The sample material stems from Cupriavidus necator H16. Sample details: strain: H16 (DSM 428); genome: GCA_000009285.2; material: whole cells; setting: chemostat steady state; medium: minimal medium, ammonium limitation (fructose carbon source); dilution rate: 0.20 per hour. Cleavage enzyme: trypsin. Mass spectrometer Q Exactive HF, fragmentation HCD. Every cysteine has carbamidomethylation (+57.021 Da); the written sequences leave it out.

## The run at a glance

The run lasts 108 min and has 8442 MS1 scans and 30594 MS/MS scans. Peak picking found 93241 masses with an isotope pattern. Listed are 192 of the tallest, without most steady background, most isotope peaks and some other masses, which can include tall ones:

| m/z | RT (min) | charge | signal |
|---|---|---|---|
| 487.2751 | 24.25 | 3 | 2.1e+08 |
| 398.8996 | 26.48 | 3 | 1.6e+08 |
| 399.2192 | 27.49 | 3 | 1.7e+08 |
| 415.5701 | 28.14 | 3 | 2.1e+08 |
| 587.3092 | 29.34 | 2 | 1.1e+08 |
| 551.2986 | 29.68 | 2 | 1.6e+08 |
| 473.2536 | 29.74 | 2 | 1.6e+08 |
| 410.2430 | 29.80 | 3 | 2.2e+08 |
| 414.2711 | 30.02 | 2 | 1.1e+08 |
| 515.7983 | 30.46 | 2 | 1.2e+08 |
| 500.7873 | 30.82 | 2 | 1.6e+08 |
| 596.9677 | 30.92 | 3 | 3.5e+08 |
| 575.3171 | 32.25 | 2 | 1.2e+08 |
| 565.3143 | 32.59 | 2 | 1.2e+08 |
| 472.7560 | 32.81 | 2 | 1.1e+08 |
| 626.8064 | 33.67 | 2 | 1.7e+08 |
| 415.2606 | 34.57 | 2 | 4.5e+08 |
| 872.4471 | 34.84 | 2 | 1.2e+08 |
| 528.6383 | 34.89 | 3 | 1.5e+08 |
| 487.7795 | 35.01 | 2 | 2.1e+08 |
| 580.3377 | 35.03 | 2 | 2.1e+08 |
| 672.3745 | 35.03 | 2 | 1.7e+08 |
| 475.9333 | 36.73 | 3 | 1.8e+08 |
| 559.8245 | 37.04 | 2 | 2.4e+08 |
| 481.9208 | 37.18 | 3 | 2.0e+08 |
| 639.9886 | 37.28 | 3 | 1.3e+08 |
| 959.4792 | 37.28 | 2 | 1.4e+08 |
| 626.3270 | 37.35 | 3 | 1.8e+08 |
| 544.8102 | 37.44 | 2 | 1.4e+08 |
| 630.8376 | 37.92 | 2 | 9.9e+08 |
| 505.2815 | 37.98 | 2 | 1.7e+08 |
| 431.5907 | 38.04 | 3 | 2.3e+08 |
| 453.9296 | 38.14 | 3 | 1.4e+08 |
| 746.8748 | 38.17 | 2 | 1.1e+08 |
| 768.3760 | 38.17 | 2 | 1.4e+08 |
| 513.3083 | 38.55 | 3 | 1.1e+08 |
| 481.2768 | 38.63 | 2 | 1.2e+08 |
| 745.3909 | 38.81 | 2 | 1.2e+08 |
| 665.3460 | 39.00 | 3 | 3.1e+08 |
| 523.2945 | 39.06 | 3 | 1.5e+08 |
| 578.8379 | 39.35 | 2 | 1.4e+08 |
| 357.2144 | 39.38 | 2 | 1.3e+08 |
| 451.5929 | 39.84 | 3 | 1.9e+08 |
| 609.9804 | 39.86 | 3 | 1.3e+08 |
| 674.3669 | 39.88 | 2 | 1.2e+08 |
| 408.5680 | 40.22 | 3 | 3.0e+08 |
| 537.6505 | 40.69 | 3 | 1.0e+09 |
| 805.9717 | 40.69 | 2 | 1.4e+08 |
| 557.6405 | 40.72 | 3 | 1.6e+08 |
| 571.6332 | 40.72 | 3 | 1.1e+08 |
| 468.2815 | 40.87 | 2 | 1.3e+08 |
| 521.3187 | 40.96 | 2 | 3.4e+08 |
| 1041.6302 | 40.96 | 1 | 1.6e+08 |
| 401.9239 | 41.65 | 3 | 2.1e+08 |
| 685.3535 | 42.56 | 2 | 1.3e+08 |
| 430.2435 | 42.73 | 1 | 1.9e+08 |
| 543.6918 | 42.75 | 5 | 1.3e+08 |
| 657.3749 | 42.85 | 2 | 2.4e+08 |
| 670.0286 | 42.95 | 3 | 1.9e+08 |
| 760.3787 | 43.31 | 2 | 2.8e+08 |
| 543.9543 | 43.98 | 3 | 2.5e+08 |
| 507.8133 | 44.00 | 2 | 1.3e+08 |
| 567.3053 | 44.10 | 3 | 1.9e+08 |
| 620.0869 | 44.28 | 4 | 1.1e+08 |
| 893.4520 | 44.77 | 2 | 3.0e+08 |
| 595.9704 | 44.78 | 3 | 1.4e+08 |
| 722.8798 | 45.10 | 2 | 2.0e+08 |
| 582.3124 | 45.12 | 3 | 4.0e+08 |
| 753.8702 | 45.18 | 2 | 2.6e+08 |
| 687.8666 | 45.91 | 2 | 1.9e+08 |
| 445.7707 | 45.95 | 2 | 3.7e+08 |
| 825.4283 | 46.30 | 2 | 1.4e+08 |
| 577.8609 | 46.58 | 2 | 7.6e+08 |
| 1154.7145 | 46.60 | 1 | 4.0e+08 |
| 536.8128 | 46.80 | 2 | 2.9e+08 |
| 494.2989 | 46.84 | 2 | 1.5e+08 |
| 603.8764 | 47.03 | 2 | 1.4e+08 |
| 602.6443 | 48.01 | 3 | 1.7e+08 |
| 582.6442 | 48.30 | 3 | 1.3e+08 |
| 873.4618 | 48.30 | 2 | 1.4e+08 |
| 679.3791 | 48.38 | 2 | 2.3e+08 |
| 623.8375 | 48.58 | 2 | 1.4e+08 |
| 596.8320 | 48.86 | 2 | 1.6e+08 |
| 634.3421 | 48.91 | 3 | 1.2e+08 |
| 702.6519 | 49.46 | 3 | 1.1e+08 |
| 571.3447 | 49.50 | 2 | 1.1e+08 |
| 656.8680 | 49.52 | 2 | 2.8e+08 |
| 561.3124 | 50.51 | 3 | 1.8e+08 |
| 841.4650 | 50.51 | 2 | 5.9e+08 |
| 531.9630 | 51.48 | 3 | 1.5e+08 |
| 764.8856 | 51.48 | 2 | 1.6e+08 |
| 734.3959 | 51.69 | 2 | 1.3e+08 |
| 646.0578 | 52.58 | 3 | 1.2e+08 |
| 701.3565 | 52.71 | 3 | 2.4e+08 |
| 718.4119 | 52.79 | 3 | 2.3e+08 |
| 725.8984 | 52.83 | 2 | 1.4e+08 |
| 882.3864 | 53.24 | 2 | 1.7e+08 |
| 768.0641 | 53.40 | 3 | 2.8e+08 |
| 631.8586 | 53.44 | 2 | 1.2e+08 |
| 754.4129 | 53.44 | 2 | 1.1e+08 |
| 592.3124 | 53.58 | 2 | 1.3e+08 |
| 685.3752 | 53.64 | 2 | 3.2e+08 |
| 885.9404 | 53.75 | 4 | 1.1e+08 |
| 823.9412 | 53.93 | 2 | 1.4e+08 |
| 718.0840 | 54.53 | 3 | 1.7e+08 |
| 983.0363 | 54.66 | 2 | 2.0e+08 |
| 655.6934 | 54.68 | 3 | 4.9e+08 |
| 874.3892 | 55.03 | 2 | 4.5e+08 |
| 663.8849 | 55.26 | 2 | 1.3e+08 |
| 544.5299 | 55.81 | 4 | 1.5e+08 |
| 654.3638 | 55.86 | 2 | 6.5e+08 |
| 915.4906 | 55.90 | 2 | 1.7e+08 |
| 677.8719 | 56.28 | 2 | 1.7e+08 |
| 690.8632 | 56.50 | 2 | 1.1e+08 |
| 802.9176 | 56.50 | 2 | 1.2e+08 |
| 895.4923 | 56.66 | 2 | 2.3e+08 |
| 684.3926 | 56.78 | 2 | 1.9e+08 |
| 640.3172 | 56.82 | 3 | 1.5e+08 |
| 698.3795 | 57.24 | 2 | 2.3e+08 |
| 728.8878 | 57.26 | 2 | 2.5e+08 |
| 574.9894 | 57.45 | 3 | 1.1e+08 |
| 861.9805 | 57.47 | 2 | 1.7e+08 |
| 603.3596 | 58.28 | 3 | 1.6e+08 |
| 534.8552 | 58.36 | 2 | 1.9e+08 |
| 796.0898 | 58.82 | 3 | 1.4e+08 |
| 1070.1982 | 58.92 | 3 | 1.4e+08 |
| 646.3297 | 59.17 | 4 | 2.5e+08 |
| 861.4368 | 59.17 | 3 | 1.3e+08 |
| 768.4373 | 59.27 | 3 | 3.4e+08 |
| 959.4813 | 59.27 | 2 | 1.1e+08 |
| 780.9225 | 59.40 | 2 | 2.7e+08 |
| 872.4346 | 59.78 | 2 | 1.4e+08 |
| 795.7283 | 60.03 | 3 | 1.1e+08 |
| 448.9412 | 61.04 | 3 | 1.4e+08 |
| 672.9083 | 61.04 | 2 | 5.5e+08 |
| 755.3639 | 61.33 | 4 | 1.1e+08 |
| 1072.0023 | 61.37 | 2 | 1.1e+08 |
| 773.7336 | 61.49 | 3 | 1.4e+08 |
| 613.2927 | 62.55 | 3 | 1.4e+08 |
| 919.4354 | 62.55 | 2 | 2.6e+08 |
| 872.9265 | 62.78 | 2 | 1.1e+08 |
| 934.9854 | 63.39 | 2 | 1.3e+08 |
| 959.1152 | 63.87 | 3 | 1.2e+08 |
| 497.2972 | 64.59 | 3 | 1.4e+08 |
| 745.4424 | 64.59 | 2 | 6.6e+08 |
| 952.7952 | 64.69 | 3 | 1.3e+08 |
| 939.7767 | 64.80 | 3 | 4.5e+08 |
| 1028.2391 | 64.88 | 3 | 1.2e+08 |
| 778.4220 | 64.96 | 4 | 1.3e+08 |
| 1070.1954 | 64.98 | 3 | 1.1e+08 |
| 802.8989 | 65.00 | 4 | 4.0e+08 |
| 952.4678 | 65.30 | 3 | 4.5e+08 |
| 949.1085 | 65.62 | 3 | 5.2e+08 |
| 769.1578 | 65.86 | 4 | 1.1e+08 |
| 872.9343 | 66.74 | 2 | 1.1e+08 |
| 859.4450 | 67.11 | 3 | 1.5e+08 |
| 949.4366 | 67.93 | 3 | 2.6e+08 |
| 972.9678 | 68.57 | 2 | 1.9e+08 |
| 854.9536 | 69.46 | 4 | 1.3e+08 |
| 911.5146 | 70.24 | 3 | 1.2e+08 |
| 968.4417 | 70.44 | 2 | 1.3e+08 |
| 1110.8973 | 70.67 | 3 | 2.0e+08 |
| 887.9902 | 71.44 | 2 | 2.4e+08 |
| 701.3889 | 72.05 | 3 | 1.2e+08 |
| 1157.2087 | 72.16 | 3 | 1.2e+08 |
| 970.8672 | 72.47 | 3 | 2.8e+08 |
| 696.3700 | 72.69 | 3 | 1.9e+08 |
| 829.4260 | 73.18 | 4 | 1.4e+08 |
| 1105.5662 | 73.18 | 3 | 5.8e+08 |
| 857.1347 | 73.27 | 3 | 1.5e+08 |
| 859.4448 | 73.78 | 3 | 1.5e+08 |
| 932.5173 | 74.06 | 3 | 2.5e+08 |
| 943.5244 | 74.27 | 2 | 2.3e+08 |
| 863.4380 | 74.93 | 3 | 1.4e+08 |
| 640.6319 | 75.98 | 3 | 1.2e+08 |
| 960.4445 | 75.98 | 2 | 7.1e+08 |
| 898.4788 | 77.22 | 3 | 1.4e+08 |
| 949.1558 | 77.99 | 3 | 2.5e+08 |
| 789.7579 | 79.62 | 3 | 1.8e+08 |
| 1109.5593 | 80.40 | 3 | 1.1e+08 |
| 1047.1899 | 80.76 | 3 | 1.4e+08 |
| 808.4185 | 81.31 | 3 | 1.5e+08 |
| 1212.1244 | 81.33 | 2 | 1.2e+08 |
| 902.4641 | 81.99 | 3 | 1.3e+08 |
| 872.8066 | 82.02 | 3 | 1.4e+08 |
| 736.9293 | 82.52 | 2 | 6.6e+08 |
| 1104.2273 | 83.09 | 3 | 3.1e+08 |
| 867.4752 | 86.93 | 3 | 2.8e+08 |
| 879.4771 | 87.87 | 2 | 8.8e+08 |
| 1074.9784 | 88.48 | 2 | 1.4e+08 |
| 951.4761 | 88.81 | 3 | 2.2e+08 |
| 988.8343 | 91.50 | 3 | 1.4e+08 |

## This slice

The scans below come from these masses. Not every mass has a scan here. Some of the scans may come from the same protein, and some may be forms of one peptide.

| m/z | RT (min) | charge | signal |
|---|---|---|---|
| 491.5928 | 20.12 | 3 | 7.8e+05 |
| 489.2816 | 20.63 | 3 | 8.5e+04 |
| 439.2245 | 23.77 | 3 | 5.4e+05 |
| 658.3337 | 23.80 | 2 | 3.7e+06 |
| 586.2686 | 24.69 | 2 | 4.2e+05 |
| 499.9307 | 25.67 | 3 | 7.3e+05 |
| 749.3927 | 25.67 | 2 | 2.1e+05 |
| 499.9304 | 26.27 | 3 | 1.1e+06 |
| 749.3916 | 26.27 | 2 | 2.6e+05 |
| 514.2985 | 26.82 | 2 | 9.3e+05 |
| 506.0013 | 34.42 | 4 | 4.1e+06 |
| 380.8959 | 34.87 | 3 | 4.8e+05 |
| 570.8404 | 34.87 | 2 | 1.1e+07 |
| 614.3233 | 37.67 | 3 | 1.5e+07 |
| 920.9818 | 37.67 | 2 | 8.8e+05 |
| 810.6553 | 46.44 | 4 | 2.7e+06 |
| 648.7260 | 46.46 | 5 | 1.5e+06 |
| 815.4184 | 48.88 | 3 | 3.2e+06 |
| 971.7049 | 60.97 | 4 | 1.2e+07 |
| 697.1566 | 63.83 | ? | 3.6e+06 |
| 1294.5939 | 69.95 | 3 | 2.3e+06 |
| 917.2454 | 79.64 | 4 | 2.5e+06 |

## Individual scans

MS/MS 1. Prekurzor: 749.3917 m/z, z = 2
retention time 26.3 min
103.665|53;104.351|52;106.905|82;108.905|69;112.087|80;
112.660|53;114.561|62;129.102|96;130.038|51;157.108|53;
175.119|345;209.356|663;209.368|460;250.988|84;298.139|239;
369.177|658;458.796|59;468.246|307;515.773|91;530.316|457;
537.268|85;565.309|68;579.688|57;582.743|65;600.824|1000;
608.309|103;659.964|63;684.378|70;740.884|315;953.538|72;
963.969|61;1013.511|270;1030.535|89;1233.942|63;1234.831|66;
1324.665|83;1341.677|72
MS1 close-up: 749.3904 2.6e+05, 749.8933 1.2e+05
What each peak is: 175.12 y1; 530.32 y4; 1030.54 y9; 515.77 y9^2; 565.31 y10^2; 600.82 y11^2; 298.14 b3; 369.18 b4; 468.25 b5; 157.11 y1-H2O; 1013.51 y9-NH3; 537.27 b6-H2O; 608.31 b7-H2O; 740.88 p-NH3^2; 112.09 imm R-NH3
First choice: [+26.0157]-VGDAVSAQVDAQRR
P(correct): 40%
Other contenders: none
Protein: Alanine--tRNA ligase (alaS, Q0K823), if the peptide is right

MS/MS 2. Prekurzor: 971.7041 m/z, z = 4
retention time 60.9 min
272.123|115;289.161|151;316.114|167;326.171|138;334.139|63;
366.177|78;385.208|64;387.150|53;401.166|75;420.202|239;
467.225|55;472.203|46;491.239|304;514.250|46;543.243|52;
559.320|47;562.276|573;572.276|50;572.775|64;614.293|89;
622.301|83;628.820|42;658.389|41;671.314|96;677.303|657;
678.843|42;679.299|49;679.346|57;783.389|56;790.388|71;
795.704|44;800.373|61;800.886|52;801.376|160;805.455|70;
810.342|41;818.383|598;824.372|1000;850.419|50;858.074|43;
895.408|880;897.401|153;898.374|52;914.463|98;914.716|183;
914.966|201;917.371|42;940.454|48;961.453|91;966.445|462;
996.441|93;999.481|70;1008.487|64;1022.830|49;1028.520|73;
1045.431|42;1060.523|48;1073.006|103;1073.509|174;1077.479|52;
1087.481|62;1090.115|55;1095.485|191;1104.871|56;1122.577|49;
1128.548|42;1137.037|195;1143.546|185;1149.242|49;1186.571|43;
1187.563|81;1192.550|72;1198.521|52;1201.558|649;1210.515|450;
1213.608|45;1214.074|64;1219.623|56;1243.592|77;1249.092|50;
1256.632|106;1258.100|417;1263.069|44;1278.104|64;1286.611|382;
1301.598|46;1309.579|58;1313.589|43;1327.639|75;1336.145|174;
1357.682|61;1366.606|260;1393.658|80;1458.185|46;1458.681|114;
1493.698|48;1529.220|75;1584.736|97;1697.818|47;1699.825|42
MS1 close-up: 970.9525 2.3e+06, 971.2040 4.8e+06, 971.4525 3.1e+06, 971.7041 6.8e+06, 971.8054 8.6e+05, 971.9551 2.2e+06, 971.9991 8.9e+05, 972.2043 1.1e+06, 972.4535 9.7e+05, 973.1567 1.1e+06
What each peak is: 289.16 y2; 420.20 y3; 491.24 y4; 562.28 y5; 677.30 y6; 824.37 y7; 895.41 y8; 966.45 y9; 1095.49 y10; 1210.52 y11; 1309.58 y12; 1366.61 y13; 366.18 b3; 467.23 b4; 614.29 b5; 671.31 b6; 818.38 b7; 1028.52 b9; 1143.55 b10; 572.28 b10^2; 1256.63 b11; 628.82 b11^2; 1357.68 b12; 679.35 b12^2; 800.89 b14^2; 1699.83 b15; 850.42 b15^2; 1008.49 b17^2; 1073.01 b18^2; 1137.04 b19^2; 1201.56 b20^2; 801.38 b20^3; 1258.10 b21^2; 1286.61 b22^2; 858.07 b22^3; 1336.15 b23^2; 1393.66 b24^2; 1458.19 b25^2; 1493.70 b26^2; 1529.22 b27^2; 1077.48 y10-H2O; 800.37 b7-H2O; 999.48 b17-H2O^2; 1192.55 b20-H2O^2; 1249.09 b21-H2O^2; 1278.10 b22-NH3^2; 1327.64 b23-NH3^2; 790.39 a7; 272.12 internal GVD; 316.11 internal DEA; 326.17 internal PLD; 334.14 internal AFD; 385.21 internal IGVD; 387.15 internal EQE; 401.17 internal GVDE; 572.78 b10^2 13C; 1073.51 b18^2 13C; 1458.68 b25^2 13C
First choice: LHDTFGFPLDLTQDVCREQEIGVDEAAFDAAMNR selected as M+3
P(correct): 99%
Other contenders: none
Protein: Alanine--tRNA ligase (alaS, Q0K823)

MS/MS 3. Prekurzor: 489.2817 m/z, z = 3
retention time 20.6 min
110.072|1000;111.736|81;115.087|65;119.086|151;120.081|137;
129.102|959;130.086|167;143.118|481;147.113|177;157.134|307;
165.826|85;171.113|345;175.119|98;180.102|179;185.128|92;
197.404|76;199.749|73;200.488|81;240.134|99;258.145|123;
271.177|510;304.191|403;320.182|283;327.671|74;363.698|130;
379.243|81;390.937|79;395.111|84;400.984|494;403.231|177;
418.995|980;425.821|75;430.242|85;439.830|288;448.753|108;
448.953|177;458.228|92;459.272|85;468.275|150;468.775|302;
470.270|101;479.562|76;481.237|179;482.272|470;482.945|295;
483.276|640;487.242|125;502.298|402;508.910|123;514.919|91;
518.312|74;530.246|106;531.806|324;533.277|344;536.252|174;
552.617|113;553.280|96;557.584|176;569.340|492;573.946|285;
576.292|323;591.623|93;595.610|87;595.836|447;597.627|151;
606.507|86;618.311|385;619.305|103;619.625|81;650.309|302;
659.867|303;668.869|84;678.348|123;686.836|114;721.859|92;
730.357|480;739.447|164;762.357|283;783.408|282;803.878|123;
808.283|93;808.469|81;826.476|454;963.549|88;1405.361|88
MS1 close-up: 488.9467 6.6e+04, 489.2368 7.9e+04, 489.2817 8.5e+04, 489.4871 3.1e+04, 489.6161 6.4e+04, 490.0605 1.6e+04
What each peak is: 147.11 y1; 403.23 y3; 502.30 y4; 320.18 y5^2; 363.70 y6^2; 783.41 y7; 448.75 y8^2; 185.13 b2; 470.27 b4; 569.34 b5; 739.45 b7; 826.48 b8; 482.27 b9^2; 531.81 b10^2; 595.84 b11^2; 659.87 b12^2; 129.10 y1-H2O; 130.09 y1-NH3; 258.15 y2-NH3; 808.47 b8-H2O; 157.13 a2; 482.95 p-H2O^3; 483.28 p-NH3^3; 110.07 imm H
First choice: ALREVLGSHVQQK selected as M+1
P(correct): 99%
Other contenders: none
Protein: Alanine--tRNA ligase (alaS, Q0K823)

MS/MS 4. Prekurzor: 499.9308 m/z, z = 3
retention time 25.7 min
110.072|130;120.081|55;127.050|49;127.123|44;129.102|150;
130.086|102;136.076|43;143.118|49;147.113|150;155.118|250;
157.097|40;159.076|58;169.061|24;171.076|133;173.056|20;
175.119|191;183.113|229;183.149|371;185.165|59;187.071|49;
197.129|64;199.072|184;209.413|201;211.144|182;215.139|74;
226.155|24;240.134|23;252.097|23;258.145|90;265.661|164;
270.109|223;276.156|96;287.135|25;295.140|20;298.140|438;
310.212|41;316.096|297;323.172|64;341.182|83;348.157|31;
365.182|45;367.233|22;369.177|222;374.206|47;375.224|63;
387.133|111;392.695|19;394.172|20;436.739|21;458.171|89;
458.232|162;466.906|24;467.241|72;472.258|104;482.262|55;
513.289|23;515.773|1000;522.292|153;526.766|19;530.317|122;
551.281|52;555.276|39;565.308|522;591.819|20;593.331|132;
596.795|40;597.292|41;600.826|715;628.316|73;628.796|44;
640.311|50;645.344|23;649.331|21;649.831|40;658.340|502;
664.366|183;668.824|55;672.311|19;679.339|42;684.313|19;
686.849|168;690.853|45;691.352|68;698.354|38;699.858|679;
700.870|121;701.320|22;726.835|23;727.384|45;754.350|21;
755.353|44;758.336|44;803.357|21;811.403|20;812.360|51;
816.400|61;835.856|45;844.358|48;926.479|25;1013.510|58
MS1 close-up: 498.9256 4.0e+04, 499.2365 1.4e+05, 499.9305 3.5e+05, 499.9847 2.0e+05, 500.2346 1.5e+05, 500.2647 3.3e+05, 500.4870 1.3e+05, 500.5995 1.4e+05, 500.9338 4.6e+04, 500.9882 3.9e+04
What each peak is: 175.12 y1; 530.32 y4; 265.66 y4^2; 645.34 y5; 323.17 y5^2; 436.74 y7^2; 472.26 y8^2; 515.77 y9^2; 565.31 y10^2; 600.83 y11^2; 658.34 y12^2; 686.85 y13^2; 183.11 b2; 298.14 b3; 369.18 b4; 555.28 b6; 513.29 y4-NH3; 628.32 y5-NH3; 727.38 y6-NH3; 926.48 y8-NH3; 1013.51 y9-NH3; 591.82 y11-H2O^2; 649.33 y12-H2O^2; 649.83 y12-NH3^2; 155.12 a2; 341.18 a4; 159.08 internal SA; 173.06 internal GD; 187.07 internal DA; 240.13 internal AVS-H2O; 258.15 internal AVS; 287.14 internal SAQ
First choice: [+26.0157]-VGDAVSAQVDAQRR
P(correct): 85%
Other contenders: none
Protein: Alanine--tRNA ligase (alaS, Q0K823)

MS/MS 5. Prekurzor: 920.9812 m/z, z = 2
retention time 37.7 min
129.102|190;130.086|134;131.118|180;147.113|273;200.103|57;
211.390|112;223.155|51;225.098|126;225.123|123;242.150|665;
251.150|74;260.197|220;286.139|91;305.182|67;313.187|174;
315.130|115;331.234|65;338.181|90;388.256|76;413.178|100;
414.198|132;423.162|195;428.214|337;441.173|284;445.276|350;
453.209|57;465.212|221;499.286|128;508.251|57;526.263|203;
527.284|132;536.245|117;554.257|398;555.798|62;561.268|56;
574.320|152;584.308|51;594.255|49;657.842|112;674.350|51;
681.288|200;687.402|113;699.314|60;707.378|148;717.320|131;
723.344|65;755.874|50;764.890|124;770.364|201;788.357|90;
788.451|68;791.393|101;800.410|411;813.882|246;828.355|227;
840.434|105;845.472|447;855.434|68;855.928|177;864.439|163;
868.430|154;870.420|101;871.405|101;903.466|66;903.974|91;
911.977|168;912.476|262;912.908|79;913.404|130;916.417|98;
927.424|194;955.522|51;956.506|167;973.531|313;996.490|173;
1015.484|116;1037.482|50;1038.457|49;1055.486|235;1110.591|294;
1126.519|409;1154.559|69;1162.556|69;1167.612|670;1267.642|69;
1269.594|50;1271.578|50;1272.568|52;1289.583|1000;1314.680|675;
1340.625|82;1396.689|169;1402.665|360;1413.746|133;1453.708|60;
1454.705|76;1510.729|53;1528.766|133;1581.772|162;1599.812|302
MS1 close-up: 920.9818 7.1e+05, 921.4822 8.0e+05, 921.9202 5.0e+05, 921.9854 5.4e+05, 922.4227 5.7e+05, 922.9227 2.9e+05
What each peak is: 147.11 y1; 260.20 y2; 331.23 y3; 388.26 y4; 445.28 y5; 574.32 y6; 687.40 y7; 788.45 y8; 845.47 y9; 973.53 y10; 1110.59 y11; 555.80 y11^2; 1167.61 y12; 584.31 y12^2; 1314.68 y13; 657.84 y13^2; 1413.75 y14; 707.38 y14^2; 1528.77 y15; 764.89 y15^2; 1599.81 y16; 800.41 y16^2; 864.44 y17^2; 242.15 b2; 313.19 b3; 428.21 b4; 527.28 b5; 674.35 b6; 868.43 b8; 996.49 b9; 1154.56 b11; 1267.64 b12; 1396.69 b13; 1453.71 b14; 1510.73 b15; 755.87 b15^2; 1581.77 b16; 791.39 b16^2; 129.10 y1-H2O; 130.09 y1-NH3; 955.52 y10-H2O; 956.51 y10-NH3; 855.43 y17-H2O^2; 855.93 y17-NH3^2; 225.12 b2-NH3; 499.29 a5; 840.43 a8; 911.98 p-H2O^2; 912.48 p-NH3^2; 200.10 internal QA; 286.14 internal ADV; 315.13 internal QAD; 414.20 internal QADV; 1454.71 b14 13C
First choice: IQADVFGHQGTLEGGALK
P(correct): 99%
Other contenders: none
Protein: Alanine--tRNA ligase (alaS, Q0K823)

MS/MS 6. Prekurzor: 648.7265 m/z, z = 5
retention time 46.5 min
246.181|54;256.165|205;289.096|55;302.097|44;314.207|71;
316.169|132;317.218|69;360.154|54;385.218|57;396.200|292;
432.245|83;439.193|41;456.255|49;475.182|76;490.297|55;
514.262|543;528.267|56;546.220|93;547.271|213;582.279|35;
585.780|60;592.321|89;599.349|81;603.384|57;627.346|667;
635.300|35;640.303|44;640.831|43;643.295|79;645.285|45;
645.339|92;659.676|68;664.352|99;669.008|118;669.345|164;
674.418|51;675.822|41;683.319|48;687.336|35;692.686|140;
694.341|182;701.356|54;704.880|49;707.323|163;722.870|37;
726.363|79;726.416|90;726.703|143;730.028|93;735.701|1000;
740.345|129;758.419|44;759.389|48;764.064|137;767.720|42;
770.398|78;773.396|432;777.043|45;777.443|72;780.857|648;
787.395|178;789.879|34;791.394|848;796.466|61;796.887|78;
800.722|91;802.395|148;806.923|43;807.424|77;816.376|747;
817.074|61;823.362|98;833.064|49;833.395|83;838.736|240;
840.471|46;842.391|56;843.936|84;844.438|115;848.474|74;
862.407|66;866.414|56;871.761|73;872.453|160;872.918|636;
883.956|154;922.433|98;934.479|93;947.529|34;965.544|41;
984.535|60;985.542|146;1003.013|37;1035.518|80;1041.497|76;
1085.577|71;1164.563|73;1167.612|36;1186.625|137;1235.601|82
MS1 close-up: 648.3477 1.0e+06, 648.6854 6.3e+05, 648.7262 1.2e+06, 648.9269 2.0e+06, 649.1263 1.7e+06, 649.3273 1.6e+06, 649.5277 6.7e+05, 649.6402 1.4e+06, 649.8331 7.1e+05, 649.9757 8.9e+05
What each peak is: 246.18 y2; 317.22 y3; 432.25 y4; 547.27 y5; 694.34 y6; 791.39 y7; 396.20 y7^2; 922.43 y8; 1035.52 y9; 1164.56 y10; 1235.60 y11; 777.04 y20^3; 800.72 y21^3; 838.74 y22^3; 871.76 y23^3; 385.22 b3; 514.26 b4; 627.35 b5; 726.42 b6; 456.26 b8^2; 883.96 b15^2; 934.48 b16^2; 1003.01 b17^2; 669.01 b17^3; 692.69 b18^3; 735.70 b19^3; 773.40 b20^3; 817.07 b21^3; 599.35 a5; 302.10 internal DDA; 360.15 internal PFD; 439.19 internal THAE; 475.18 internal PFDD; 546.22 internal PFDDA; 645.29 internal PFDDAV; 669.35 b17^3 13C
First choice: RVEEIVNAEILRNDDTHAEIMPFDDAVK
P(correct): 99%
Other contenders: none
Protein: Alanine--tRNA ligase (alaS, Q0K823)
Probably mixed in: VGILHSLSGTMAISETSLK (3+, m/z 648.69): 664.35 y6; 848.47 y8; 965.54 b10; 1167.61 b12

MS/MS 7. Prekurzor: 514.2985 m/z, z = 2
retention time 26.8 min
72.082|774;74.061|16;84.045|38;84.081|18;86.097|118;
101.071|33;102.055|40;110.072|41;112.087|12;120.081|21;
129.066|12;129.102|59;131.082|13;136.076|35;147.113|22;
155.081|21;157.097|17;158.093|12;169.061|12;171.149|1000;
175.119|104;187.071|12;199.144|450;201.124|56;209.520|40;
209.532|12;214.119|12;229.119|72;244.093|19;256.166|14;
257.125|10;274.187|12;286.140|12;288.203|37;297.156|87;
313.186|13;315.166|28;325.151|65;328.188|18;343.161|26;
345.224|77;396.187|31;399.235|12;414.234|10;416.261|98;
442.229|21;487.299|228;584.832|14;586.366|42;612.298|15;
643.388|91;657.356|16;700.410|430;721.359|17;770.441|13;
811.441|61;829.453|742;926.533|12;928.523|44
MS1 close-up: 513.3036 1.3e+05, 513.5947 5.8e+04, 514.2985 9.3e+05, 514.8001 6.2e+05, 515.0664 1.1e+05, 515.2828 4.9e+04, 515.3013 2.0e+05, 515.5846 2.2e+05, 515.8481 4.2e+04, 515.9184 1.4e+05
What each peak is: 175.12 y1; 288.20 y2; 345.22 y3; 416.26 y4; 487.30 y5; 586.37 y6; 643.39 y7; 700.41 y8; 829.45 y9; 928.52 y10; 199.14 b2; 328.19 b3; 442.23 b5; 158.09 y1-NH3; 399.24 y4-NH3; 811.44 y9-H2O; 171.15 a2; 414.23 a5; 101.07 internal AG-CO; 129.07 internal AG; 129.10 internal GV-CO; 157.10 internal GV; 169.06 internal EG-H2O; 187.07 internal EG; 201.12 internal VE-CO; 214.12 internal GGV; 229.12 internal VE; 244.09 internal EGG; 286.14 internal VEG; 313.19 internal AAGI; 343.16 internal VEGG; 72.08 imm V; 84.05 imm E-H2O; 86.10 imm L/I; 102.06 imm E; 112.09 imm R-NH3
First choice: VVEGGVAAGIR
P(correct): 99%
Other contenders: none
Protein: Alanine--tRNA ligase (alaS, Q0K823)

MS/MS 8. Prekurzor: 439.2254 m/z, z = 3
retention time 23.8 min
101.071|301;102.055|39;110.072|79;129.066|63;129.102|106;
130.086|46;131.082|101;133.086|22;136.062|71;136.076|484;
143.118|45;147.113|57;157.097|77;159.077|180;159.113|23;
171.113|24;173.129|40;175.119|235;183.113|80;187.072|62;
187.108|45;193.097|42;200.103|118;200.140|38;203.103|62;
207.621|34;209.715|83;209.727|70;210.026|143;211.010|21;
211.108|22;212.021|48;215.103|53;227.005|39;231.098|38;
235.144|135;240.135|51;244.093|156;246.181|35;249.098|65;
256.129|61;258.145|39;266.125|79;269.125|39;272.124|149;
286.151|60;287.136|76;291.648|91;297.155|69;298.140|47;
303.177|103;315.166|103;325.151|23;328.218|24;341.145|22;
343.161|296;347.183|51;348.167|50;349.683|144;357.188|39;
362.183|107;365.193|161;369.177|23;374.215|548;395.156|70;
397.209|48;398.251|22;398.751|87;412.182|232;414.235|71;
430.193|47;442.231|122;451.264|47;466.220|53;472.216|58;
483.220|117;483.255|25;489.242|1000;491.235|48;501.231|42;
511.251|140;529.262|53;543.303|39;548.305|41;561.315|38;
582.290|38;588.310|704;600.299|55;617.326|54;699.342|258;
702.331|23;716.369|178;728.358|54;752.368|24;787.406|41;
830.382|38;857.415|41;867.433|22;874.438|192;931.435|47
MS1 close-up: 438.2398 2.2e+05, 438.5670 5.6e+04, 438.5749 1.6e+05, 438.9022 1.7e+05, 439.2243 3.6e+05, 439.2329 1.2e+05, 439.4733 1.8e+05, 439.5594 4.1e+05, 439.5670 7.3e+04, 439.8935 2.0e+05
What each peak is: 175.12 y1; 303.18 y2; 374.22 y3; 489.24 y4; 588.31 y5; 716.37 y6; 787.41 y7; 874.44 y8; 157.10 b2; 272.12 b3; 343.16 b4; 442.23 b5; 529.26 b6; 600.30 b7; 728.36 b8; 286.15 y2-NH3; 357.19 y3-NH3; 472.22 y4-NH3; 699.34 y6-NH3; 349.68 y6-H2O^2; 857.42 y8-NH3; 325.15 b4-H2O; 511.25 b6-H2O; 582.29 b7-H2O; 129.10 a2; 315.17 a4; 414.24 a5; 131.08 internal SA-CO; 143.12 internal AV-CO; 159.08 internal SA; 159.11 internal VS-CO; 171.11 internal AV; 187.07 internal DA; 187.11 internal VS; 200.10 internal AQ; 215.10 internal VD; 240.14 internal AVS-H2O; 244.09 internal GDA; 258.15 internal AVS; 269.13 internal SAQ-H2O; 287.14 internal SAQ; 101.07 imm Q
First choice: VGDAVSAQVDAQR
P(correct): 99%
Other contenders: none
Protein: Alanine--tRNA ligase (alaS, Q0K823)
Probably mixed in: QHVPVYVTENM[+15.9949]VGHK (4+, m/z 439.22): 147.11 y1; 266.13 b2; 365.19 b3; 561.32 b5; 830.38 y7; 931.44 y8

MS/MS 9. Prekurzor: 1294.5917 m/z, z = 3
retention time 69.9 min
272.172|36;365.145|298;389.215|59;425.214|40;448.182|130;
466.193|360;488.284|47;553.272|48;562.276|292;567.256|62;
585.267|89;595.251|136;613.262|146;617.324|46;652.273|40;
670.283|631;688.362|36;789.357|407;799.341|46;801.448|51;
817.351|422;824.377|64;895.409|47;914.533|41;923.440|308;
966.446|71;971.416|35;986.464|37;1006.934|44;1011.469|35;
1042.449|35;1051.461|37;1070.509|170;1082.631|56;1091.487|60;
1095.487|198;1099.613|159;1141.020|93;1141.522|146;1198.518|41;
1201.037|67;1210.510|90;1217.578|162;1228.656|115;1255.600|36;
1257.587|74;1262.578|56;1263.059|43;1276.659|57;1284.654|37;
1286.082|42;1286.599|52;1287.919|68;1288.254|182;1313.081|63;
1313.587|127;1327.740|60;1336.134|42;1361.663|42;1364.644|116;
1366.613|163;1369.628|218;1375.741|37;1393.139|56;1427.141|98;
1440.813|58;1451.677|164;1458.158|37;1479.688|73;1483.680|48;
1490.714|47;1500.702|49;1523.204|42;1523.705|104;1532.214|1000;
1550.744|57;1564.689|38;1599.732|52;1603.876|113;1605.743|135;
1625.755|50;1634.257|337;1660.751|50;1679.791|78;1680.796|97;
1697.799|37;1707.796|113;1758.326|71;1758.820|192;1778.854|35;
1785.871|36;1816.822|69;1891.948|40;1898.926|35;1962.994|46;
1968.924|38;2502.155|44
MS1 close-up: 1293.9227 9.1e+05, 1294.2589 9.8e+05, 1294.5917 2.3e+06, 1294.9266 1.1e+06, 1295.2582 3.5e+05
What each peak is: 562.28 y5; 824.38 y7; 895.41 y8; 966.45 y9; 1095.49 y10; 1210.51 y11; 1366.61 y13; 1479.69 y14; 1011.47 y18^2; 1091.49 y19^2; 1141.02 y20^2; 1198.52 y21^2; 1262.58 y22^2; 1313.08 y23^2; 1369.63 y24^2; 1427.14 y25^2; 1483.68 y26^2; 1532.21 y27^2; 1605.74 y28^2; 1634.26 y29^2; 1707.80 y30^2; 1758.33 y31^2; 1286.60 b22^2; 1336.13 b23^2; 1458.16 b25^2; 1523.20 y27-H2O^2; 1523.71 y27-NH3^2; 1625.76 y29-NH3^2; 1288.25 p-H2O^3; 1141.52 y20^2 13C; 1313.59 y23^2 13C; 1758.82 y31^2 13C
First choice: LHDTFGFPLDLTQDVCREQEIGVDEAAFDAAMNR selected as M+1
P(correct): 90%
Other contenders: none
Protein: Alanine--tRNA ligase (alaS, Q0K823)

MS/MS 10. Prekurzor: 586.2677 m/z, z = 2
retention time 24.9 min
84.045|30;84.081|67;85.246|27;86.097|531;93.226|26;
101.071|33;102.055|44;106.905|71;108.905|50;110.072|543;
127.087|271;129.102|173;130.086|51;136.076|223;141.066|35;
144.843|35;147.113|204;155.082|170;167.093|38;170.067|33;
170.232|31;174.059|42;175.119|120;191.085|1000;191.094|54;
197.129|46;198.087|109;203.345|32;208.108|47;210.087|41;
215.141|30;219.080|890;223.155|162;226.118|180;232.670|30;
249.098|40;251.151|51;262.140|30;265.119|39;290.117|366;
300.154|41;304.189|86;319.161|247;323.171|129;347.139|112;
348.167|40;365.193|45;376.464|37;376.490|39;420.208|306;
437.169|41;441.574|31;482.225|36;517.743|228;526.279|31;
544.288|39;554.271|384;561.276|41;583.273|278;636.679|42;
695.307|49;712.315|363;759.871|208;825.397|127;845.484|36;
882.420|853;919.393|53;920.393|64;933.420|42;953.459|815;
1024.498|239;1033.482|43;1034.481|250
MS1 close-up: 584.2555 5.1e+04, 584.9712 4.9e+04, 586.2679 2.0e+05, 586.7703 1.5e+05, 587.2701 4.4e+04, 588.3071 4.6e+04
What each peak is: 147.11 y1; 262.14 y2; 319.16 y3; 420.21 y4; 583.27 y5; 712.32 y6; 825.40 y7; 882.42 y8; 953.46 y9; 1024.50 y10; 219.08 b2; 290.12 b3; 347.14 b4; 129.10 y1-H2O; 130.09 y1-NH3; 155.08 b2-CH4SO; 226.12 b3-CH4SO; 191.09 a2; 554.27 p-CH4SO^2; 265.12 internal YT; 300.15 internal GLE; 437.17 internal YTGD; 84.05 imm E-H2O; 84.08 imm K-NH3; 86.10 imm L/I; 102.06 imm E; 136.08 imm Y
First choice: M[+15.9949]AAGLEYTGDK
P(correct): 99%
Other contenders: none
Protein: Alanine--tRNA ligase (alaS, Q0K823)

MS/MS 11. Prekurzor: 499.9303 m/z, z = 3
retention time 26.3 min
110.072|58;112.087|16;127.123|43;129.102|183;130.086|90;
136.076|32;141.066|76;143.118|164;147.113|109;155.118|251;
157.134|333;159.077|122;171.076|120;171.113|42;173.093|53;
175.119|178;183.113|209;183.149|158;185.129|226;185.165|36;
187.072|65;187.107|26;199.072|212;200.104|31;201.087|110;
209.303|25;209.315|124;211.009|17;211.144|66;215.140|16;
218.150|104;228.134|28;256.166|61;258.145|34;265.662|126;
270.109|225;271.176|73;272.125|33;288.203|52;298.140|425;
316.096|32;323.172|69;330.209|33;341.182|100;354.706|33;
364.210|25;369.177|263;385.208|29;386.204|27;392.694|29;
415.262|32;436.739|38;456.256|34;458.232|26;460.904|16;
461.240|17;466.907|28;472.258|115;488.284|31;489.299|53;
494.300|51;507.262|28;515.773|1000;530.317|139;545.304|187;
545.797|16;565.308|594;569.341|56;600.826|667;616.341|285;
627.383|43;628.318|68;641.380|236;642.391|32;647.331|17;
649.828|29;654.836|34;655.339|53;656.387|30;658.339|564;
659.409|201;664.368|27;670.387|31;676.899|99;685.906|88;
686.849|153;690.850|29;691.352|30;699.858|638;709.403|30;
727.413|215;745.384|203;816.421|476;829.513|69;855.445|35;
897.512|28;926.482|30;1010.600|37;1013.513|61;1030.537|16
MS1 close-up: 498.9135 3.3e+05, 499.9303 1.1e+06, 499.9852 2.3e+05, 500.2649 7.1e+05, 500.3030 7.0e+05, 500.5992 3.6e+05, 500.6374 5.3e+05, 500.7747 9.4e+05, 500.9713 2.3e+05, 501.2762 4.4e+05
Same precursor as scan 4. Shared peaks include that scan's y5^2, y7^2, y8^2, y9^2, y10^2, y11^2, y12^2 and y13^2.
What each peak is: 175.12 y1; 530.32 y4; 265.66 y4^2; 323.17 y5^2; 436.74 y7^2; 472.26 y8^2; 1030.54 y9; 515.77 y9^2; 565.31 y10^2; 600.83 y11^2; 658.34 y12^2; 686.85 y13^2; 183.11 b2; 298.14 b3; 369.18 b4; 628.32 y5-NH3; 855.45 y7-NH3; 926.48 y8-NH3; 1013.51 y9-NH3; 507.26 y9-NH3^2; 649.83 y12-NH3^2; 155.12 a2; 341.18 a4; 141.07 internal SA-H2O; 143.12 internal AV-CO; 159.08 internal SA; 171.11 internal AV; 187.07 internal DA; 187.11 internal VS; 200.10 internal AQ; 228.13 internal QV; 258.15 internal AVS; 386.20 internal VSAQ; 112.09 imm R-NH3
First choice: [+26.0157]-VGDAVSAQVDAQRR
P(correct): 80%
Other contenders: none
Protein: Alanine--tRNA ligase (alaS, Q0K823), if the peptide is right

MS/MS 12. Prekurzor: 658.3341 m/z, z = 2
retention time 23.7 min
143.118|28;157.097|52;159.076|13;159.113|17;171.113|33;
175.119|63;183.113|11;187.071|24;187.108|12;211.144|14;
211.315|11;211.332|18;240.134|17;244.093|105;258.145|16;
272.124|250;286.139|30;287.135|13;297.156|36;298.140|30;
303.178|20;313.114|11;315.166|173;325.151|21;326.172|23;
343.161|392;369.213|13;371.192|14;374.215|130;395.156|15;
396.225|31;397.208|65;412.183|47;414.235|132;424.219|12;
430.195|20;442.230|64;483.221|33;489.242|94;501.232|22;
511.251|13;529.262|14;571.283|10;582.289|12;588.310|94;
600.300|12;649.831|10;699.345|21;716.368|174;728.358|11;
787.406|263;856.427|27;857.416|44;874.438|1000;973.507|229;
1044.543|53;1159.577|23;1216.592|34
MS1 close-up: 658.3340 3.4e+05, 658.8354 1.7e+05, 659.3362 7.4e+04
The same neutral mass as scan 8, in a different charge state and at about the same time. Shared peaks include that scan's y1, y2, y3, y4, y5, y6, y7 and y8.
What each peak is: 175.12 y1; 303.18 y2; 374.22 y3; 489.24 y4; 588.31 y5; 716.37 y6; 787.41 y7; 874.44 y8; 973.51 y9; 1044.54 y10; 1159.58 y11; 1216.59 y12; 157.10 b2; 272.12 b3; 343.16 b4; 442.23 b5; 529.26 b6; 600.30 b7; 728.36 b8; 571.28 y5-NH3; 699.35 y6-NH3; 856.43 y8-H2O; 857.42 y8-NH3; 325.15 b4-H2O; 424.22 b5-H2O; 511.25 b6-H2O; 582.29 b7-H2O; 315.17 a4; 414.24 a5; 143.12 internal AV-CO; 159.08 internal SA; 159.11 internal VS-CO; 171.11 internal AV; 187.07 internal DA; 187.11 internal VS; 240.13 internal AVS-H2O; 244.09 internal GDA; 258.15 internal AVS; 286.14 internal DAV; 287.14 internal SAQ
First choice: VGDAVSAQVDAQR
P(correct): 99%
Other contenders: none
Protein: Alanine--tRNA ligase (alaS, Q0K823)

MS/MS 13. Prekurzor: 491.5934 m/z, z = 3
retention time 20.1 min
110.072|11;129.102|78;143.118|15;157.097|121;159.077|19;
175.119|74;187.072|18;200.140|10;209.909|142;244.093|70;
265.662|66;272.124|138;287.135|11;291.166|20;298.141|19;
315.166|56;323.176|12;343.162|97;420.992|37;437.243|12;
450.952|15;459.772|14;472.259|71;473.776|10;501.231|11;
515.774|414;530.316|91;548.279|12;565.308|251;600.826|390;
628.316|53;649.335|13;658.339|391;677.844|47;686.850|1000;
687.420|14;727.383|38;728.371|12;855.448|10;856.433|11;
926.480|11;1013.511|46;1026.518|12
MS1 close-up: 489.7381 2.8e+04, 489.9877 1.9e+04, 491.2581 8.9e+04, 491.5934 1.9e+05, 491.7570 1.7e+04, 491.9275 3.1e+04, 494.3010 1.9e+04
What each peak is: 175.12 y1; 530.32 y4; 265.66 y4^2; 323.18 y5^2; 472.26 y8^2; 515.77 y9^2; 565.31 y10^2; 600.83 y11^2; 658.34 y12^2; 686.85 y13^2; 157.10 b2; 272.12 b3; 343.16 b4; 649.34 b13^2; 628.32 y5-NH3; 727.38 y6-NH3; 855.45 y7-NH3; 926.48 y8-NH3; 1013.51 y9-NH3; 677.84 y13-H2O^2; 129.10 a2; 315.17 a4; 159.08 internal SA; 187.07 internal DA; 244.09 internal GDA; 287.14 internal SAQ
First choice: VGDAVSAQVDAQRR selected as M+1
P(correct): 99%
Other contenders: none
Protein: Alanine--tRNA ligase (alaS, Q0K823)

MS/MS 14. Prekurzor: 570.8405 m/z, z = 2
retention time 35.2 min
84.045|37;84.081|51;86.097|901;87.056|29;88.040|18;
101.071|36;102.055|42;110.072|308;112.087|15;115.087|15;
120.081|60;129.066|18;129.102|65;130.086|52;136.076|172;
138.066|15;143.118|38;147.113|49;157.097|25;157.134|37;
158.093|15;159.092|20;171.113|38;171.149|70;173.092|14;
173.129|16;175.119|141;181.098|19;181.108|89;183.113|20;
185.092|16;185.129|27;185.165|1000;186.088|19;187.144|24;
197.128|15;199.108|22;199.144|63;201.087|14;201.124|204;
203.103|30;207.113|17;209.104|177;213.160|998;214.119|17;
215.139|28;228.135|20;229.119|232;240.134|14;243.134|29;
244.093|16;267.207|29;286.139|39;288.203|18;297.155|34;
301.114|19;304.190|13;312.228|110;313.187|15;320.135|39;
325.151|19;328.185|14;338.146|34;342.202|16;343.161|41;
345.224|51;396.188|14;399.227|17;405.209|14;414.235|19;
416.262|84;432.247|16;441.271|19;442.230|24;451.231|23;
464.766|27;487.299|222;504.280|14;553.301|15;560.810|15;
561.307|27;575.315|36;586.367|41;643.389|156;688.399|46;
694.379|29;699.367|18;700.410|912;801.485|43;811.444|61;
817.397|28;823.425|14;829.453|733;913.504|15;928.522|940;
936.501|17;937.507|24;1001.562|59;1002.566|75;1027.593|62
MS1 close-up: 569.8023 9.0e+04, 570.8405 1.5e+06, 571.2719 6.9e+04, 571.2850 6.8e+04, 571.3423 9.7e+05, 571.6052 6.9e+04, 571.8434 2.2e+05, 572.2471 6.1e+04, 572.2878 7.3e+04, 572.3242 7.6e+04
Compared with scan 7, this peptide measures about 113.08 Da heavier. Shared peaks include scan 7's y3, y4, y5, y6, y7, y8, y9 and y10. Moved by the same mass: that scan's b2 to 312.23 (b3 here), b3 to 441.27 (b4 here).
What each peak is: 175.12 y1; 288.20 y2; 345.22 y3; 416.26 y4; 487.30 y5; 586.37 y6; 643.39 y7; 700.41 y8; 829.45 y9; 928.52 y10; 464.77 y10^2; 1027.59 y11; 213.16 b2; 312.23 b3; 441.27 b4; 158.09 y1-NH3; 811.44 y9-H2O; 185.17 a2; 101.07 internal AG-CO; 129.07 internal AG; 129.10 internal GV-CO; 143.12 internal VA-CO; 157.10 internal GV; 171.11 internal VA; 171.15 internal VV-CO; 199.14 internal VV; 201.12 internal VE-CO; 214.12 internal GGV; 228.14 internal GVA; 229.12 internal VE; 244.09 internal EGG; 286.14 internal VEG; 313.19 internal AAGI; 328.19 internal VVE; 343.16 internal VEGG; 84.05 imm E-H2O; 86.10 imm L/I; 102.06 imm E; 112.09 imm R-NH3
First choice: IVVEGGVAAGIR
P(correct): 99%
Other contenders: none
Protein: Alanine--tRNA ligase (alaS, Q0K823)

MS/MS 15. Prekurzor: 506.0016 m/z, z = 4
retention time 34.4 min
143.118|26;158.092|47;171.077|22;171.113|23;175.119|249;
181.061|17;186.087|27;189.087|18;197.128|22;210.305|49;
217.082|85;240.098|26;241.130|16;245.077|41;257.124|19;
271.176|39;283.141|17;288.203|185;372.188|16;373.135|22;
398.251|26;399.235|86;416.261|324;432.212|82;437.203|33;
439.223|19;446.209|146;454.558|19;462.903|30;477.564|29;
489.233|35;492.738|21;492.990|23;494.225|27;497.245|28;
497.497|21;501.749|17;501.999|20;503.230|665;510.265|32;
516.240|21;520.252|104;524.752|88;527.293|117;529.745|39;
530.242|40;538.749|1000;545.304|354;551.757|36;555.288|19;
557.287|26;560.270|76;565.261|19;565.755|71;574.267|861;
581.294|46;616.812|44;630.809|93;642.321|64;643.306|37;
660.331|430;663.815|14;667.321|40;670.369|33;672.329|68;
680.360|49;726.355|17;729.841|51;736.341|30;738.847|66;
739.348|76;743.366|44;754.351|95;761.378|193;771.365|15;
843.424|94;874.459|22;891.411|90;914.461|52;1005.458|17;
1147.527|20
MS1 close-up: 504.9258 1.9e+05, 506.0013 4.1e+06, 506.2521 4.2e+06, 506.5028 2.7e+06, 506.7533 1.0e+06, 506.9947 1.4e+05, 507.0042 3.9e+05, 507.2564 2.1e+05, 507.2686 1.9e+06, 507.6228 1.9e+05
What each peak is: 175.12 y1; 288.20 y2; 416.26 y3; 545.30 y4; 660.33 y5; 761.38 y6; 874.46 y7; 520.25 b4; 667.32 b5; 754.35 b6; 891.41 b7; 446.21 b7^2; 1005.46 b8; 503.23 b8^2; 538.75 b9^2; 1147.53 b10; 574.27 b10^2; 630.81 b11^2; 454.56 b12^3; 738.85 b13^2; 158.09 y1-NH3; 271.18 y2-NH3; 398.25 y3-H2O; 399.24 y3-NH3; 527.29 y4-H2O; 642.32 y5-H2O; 643.31 y5-NH3; 743.37 y6-H2O; 372.19 y6-H2O^2; 241.13 b2-NH3; 736.34 b6-H2O; 437.20 b7-H2O^2; 494.23 b8-H2O^2; 529.75 b9-H2O^2; 565.26 b10-H2O^2; 565.76 b10-NH3^2; 672.33 b12-H2O^2; 729.84 b13-H2O^2; 726.36 a6; 501.75 p-NH3^4; 186.09 internal NA; 189.09 internal TD-CO; 217.08 internal TD; 245.08 internal DE; 257.12 internal NAA; 373.14 internal DEQ; 502.00 p-NH3^4 13C; 530.24 b9-H2O^2 13C; 739.35 b13^2 13C
First choice: TRFDFSHNAALTDEQIR
P(correct): 99%
Other contenders: none
Protein: Alanine--tRNA ligase (alaS, Q0K823)

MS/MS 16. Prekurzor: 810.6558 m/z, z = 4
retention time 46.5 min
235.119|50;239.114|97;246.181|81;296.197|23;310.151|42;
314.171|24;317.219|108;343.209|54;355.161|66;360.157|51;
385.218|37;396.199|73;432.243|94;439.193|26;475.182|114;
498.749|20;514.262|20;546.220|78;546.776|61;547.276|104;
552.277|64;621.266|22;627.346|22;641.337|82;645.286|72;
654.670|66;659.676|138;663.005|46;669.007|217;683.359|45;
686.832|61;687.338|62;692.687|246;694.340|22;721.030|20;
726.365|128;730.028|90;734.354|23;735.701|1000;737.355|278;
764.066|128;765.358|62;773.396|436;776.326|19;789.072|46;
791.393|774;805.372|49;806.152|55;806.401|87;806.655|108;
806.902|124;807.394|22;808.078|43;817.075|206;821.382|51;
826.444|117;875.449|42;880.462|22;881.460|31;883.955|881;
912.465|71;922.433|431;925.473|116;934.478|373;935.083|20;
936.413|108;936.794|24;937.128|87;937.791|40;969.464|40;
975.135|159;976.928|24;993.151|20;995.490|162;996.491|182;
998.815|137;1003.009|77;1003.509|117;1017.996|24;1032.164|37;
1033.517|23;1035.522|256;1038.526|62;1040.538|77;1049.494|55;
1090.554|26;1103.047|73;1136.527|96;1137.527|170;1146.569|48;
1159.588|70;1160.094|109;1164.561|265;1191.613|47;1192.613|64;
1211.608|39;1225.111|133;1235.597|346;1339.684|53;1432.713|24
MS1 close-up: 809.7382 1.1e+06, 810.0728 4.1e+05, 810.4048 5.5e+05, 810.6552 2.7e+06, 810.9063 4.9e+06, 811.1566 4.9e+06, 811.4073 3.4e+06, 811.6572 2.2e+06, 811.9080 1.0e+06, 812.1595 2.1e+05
Same neutral mass as scan 6, at another charge and at about the same time. The peaks in common include scan 6's y5, y6, y7, y7^2, y8, y9, y10 and y11.
What each peak is: 246.18 y2; 317.22 y3; 432.24 y4; 547.28 y5; 694.34 y6; 791.39 y7; 396.20 y7^2; 922.43 y8; 1035.52 y9; 1164.56 y10; 1235.60 y11; 686.83 y12^2; 737.36 y13^2; 995.49 y26^3; 385.22 b3; 514.26 b4; 627.35 b5; 1040.54 b9; 826.44 b14^2; 883.96 b15^2; 934.48 b16^2; 1003.01 b17^2; 669.01 b17^3; 1038.53 b18^2; 692.69 b18^3; 1103.05 b19^2; 735.70 b19^3; 1159.59 b20^2; 773.40 b20^3; 1225.11 b21^2; 817.08 b21^3; 936.79 b24^3; 975.14 b25^3; 998.82 b26^3; 875.45 b15-NH3^2; 925.47 b16-H2O^2; 806.15 p-H2O^4; 806.40 p-NH3^4; 239.11 internal TH; 310.15 internal THA; 314.17 internal AEI; 360.16 internal PFD; 439.19 internal THAE; 475.18 internal PFDD; 546.22 internal PFDDA; 645.29 internal PFDDAV; 687.34 y12^2 13C; 806.66 p-NH3^4 13C; 806.90 p-NH3^4 13C2; 1003.51 b17^2 13C; 1160.09 b20^2 13C
First choice: RVEEIVNAEILRNDDTHAEIMPFDDAVK
P(correct): 99%
Other contenders: none
Protein: Alanine--tRNA ligase (alaS, Q0K823)

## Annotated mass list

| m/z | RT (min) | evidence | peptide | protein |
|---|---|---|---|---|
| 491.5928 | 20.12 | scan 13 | VGDAVSAQVDAQRR selected as M+1 | alaS |
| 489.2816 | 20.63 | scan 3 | ALREVLGSHVQQK selected as M+1 | alaS |
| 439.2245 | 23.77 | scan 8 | VGDAVSAQVDAQR | alaS |
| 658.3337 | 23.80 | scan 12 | VGDAVSAQVDAQR | alaS |
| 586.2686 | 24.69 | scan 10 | M[+15.9949]AAGLEYTGDK | alaS |
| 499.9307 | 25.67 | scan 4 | [+26.0157]-VGDAVSAQVDAQRR | alaS |
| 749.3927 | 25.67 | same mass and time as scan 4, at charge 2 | [+26.0157]-VGDAVSAQVDAQRR | alaS |
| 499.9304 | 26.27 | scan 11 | [+26.0157]-VGDAVSAQVDAQRR (uncertain) | alaS, if the peptide is right |
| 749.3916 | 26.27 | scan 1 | [+26.0157]-VGDAVSAQVDAQRR (only a guess) | alaS, if the peptide is right |
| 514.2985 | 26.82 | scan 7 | VVEGGVAAGIR | alaS |
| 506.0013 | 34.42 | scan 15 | TRFDFSHNAALTDEQIR | alaS |
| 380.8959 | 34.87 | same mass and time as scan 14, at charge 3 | IVVEGGVAAGIR | alaS |
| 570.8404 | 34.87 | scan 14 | IVVEGGVAAGIR | alaS |
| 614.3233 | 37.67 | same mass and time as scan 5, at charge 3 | IQADVFGHQGTLEGGALK | alaS |
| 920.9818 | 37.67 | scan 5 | IQADVFGHQGTLEGGALK | alaS |
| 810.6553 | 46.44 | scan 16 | RVEEIVNAEILRNDDTHAEIMPFDDAVK | alaS |
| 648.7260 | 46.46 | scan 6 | RVEEIVNAEILRNDDTHAEIMPFDDAVK | alaS |
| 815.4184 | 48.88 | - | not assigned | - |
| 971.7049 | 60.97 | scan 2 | LHDTFGFPLDLTQDVCREQEIGVDEAAFDAAMNR selected as M+3 | alaS |
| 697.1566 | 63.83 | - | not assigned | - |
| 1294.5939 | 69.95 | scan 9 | LHDTFGFPLDLTQDVCREQEIGVDEAAFDAAMNR selected as M+1 | alaS |
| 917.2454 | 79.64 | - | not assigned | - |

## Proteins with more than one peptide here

- Scans 2, 3, 4, 5, 6, 7, 8, 9, 10, 12, 13, 14, 15 and 16: 10 peptides of Alanine--tRNA ligase (alaS, Q0K823). These scans cover residues 397-430, 443-453, 526-557, 573-585, 594-638 and 681-692 of its 874 residues. Scans 1 and 11 may belong here too.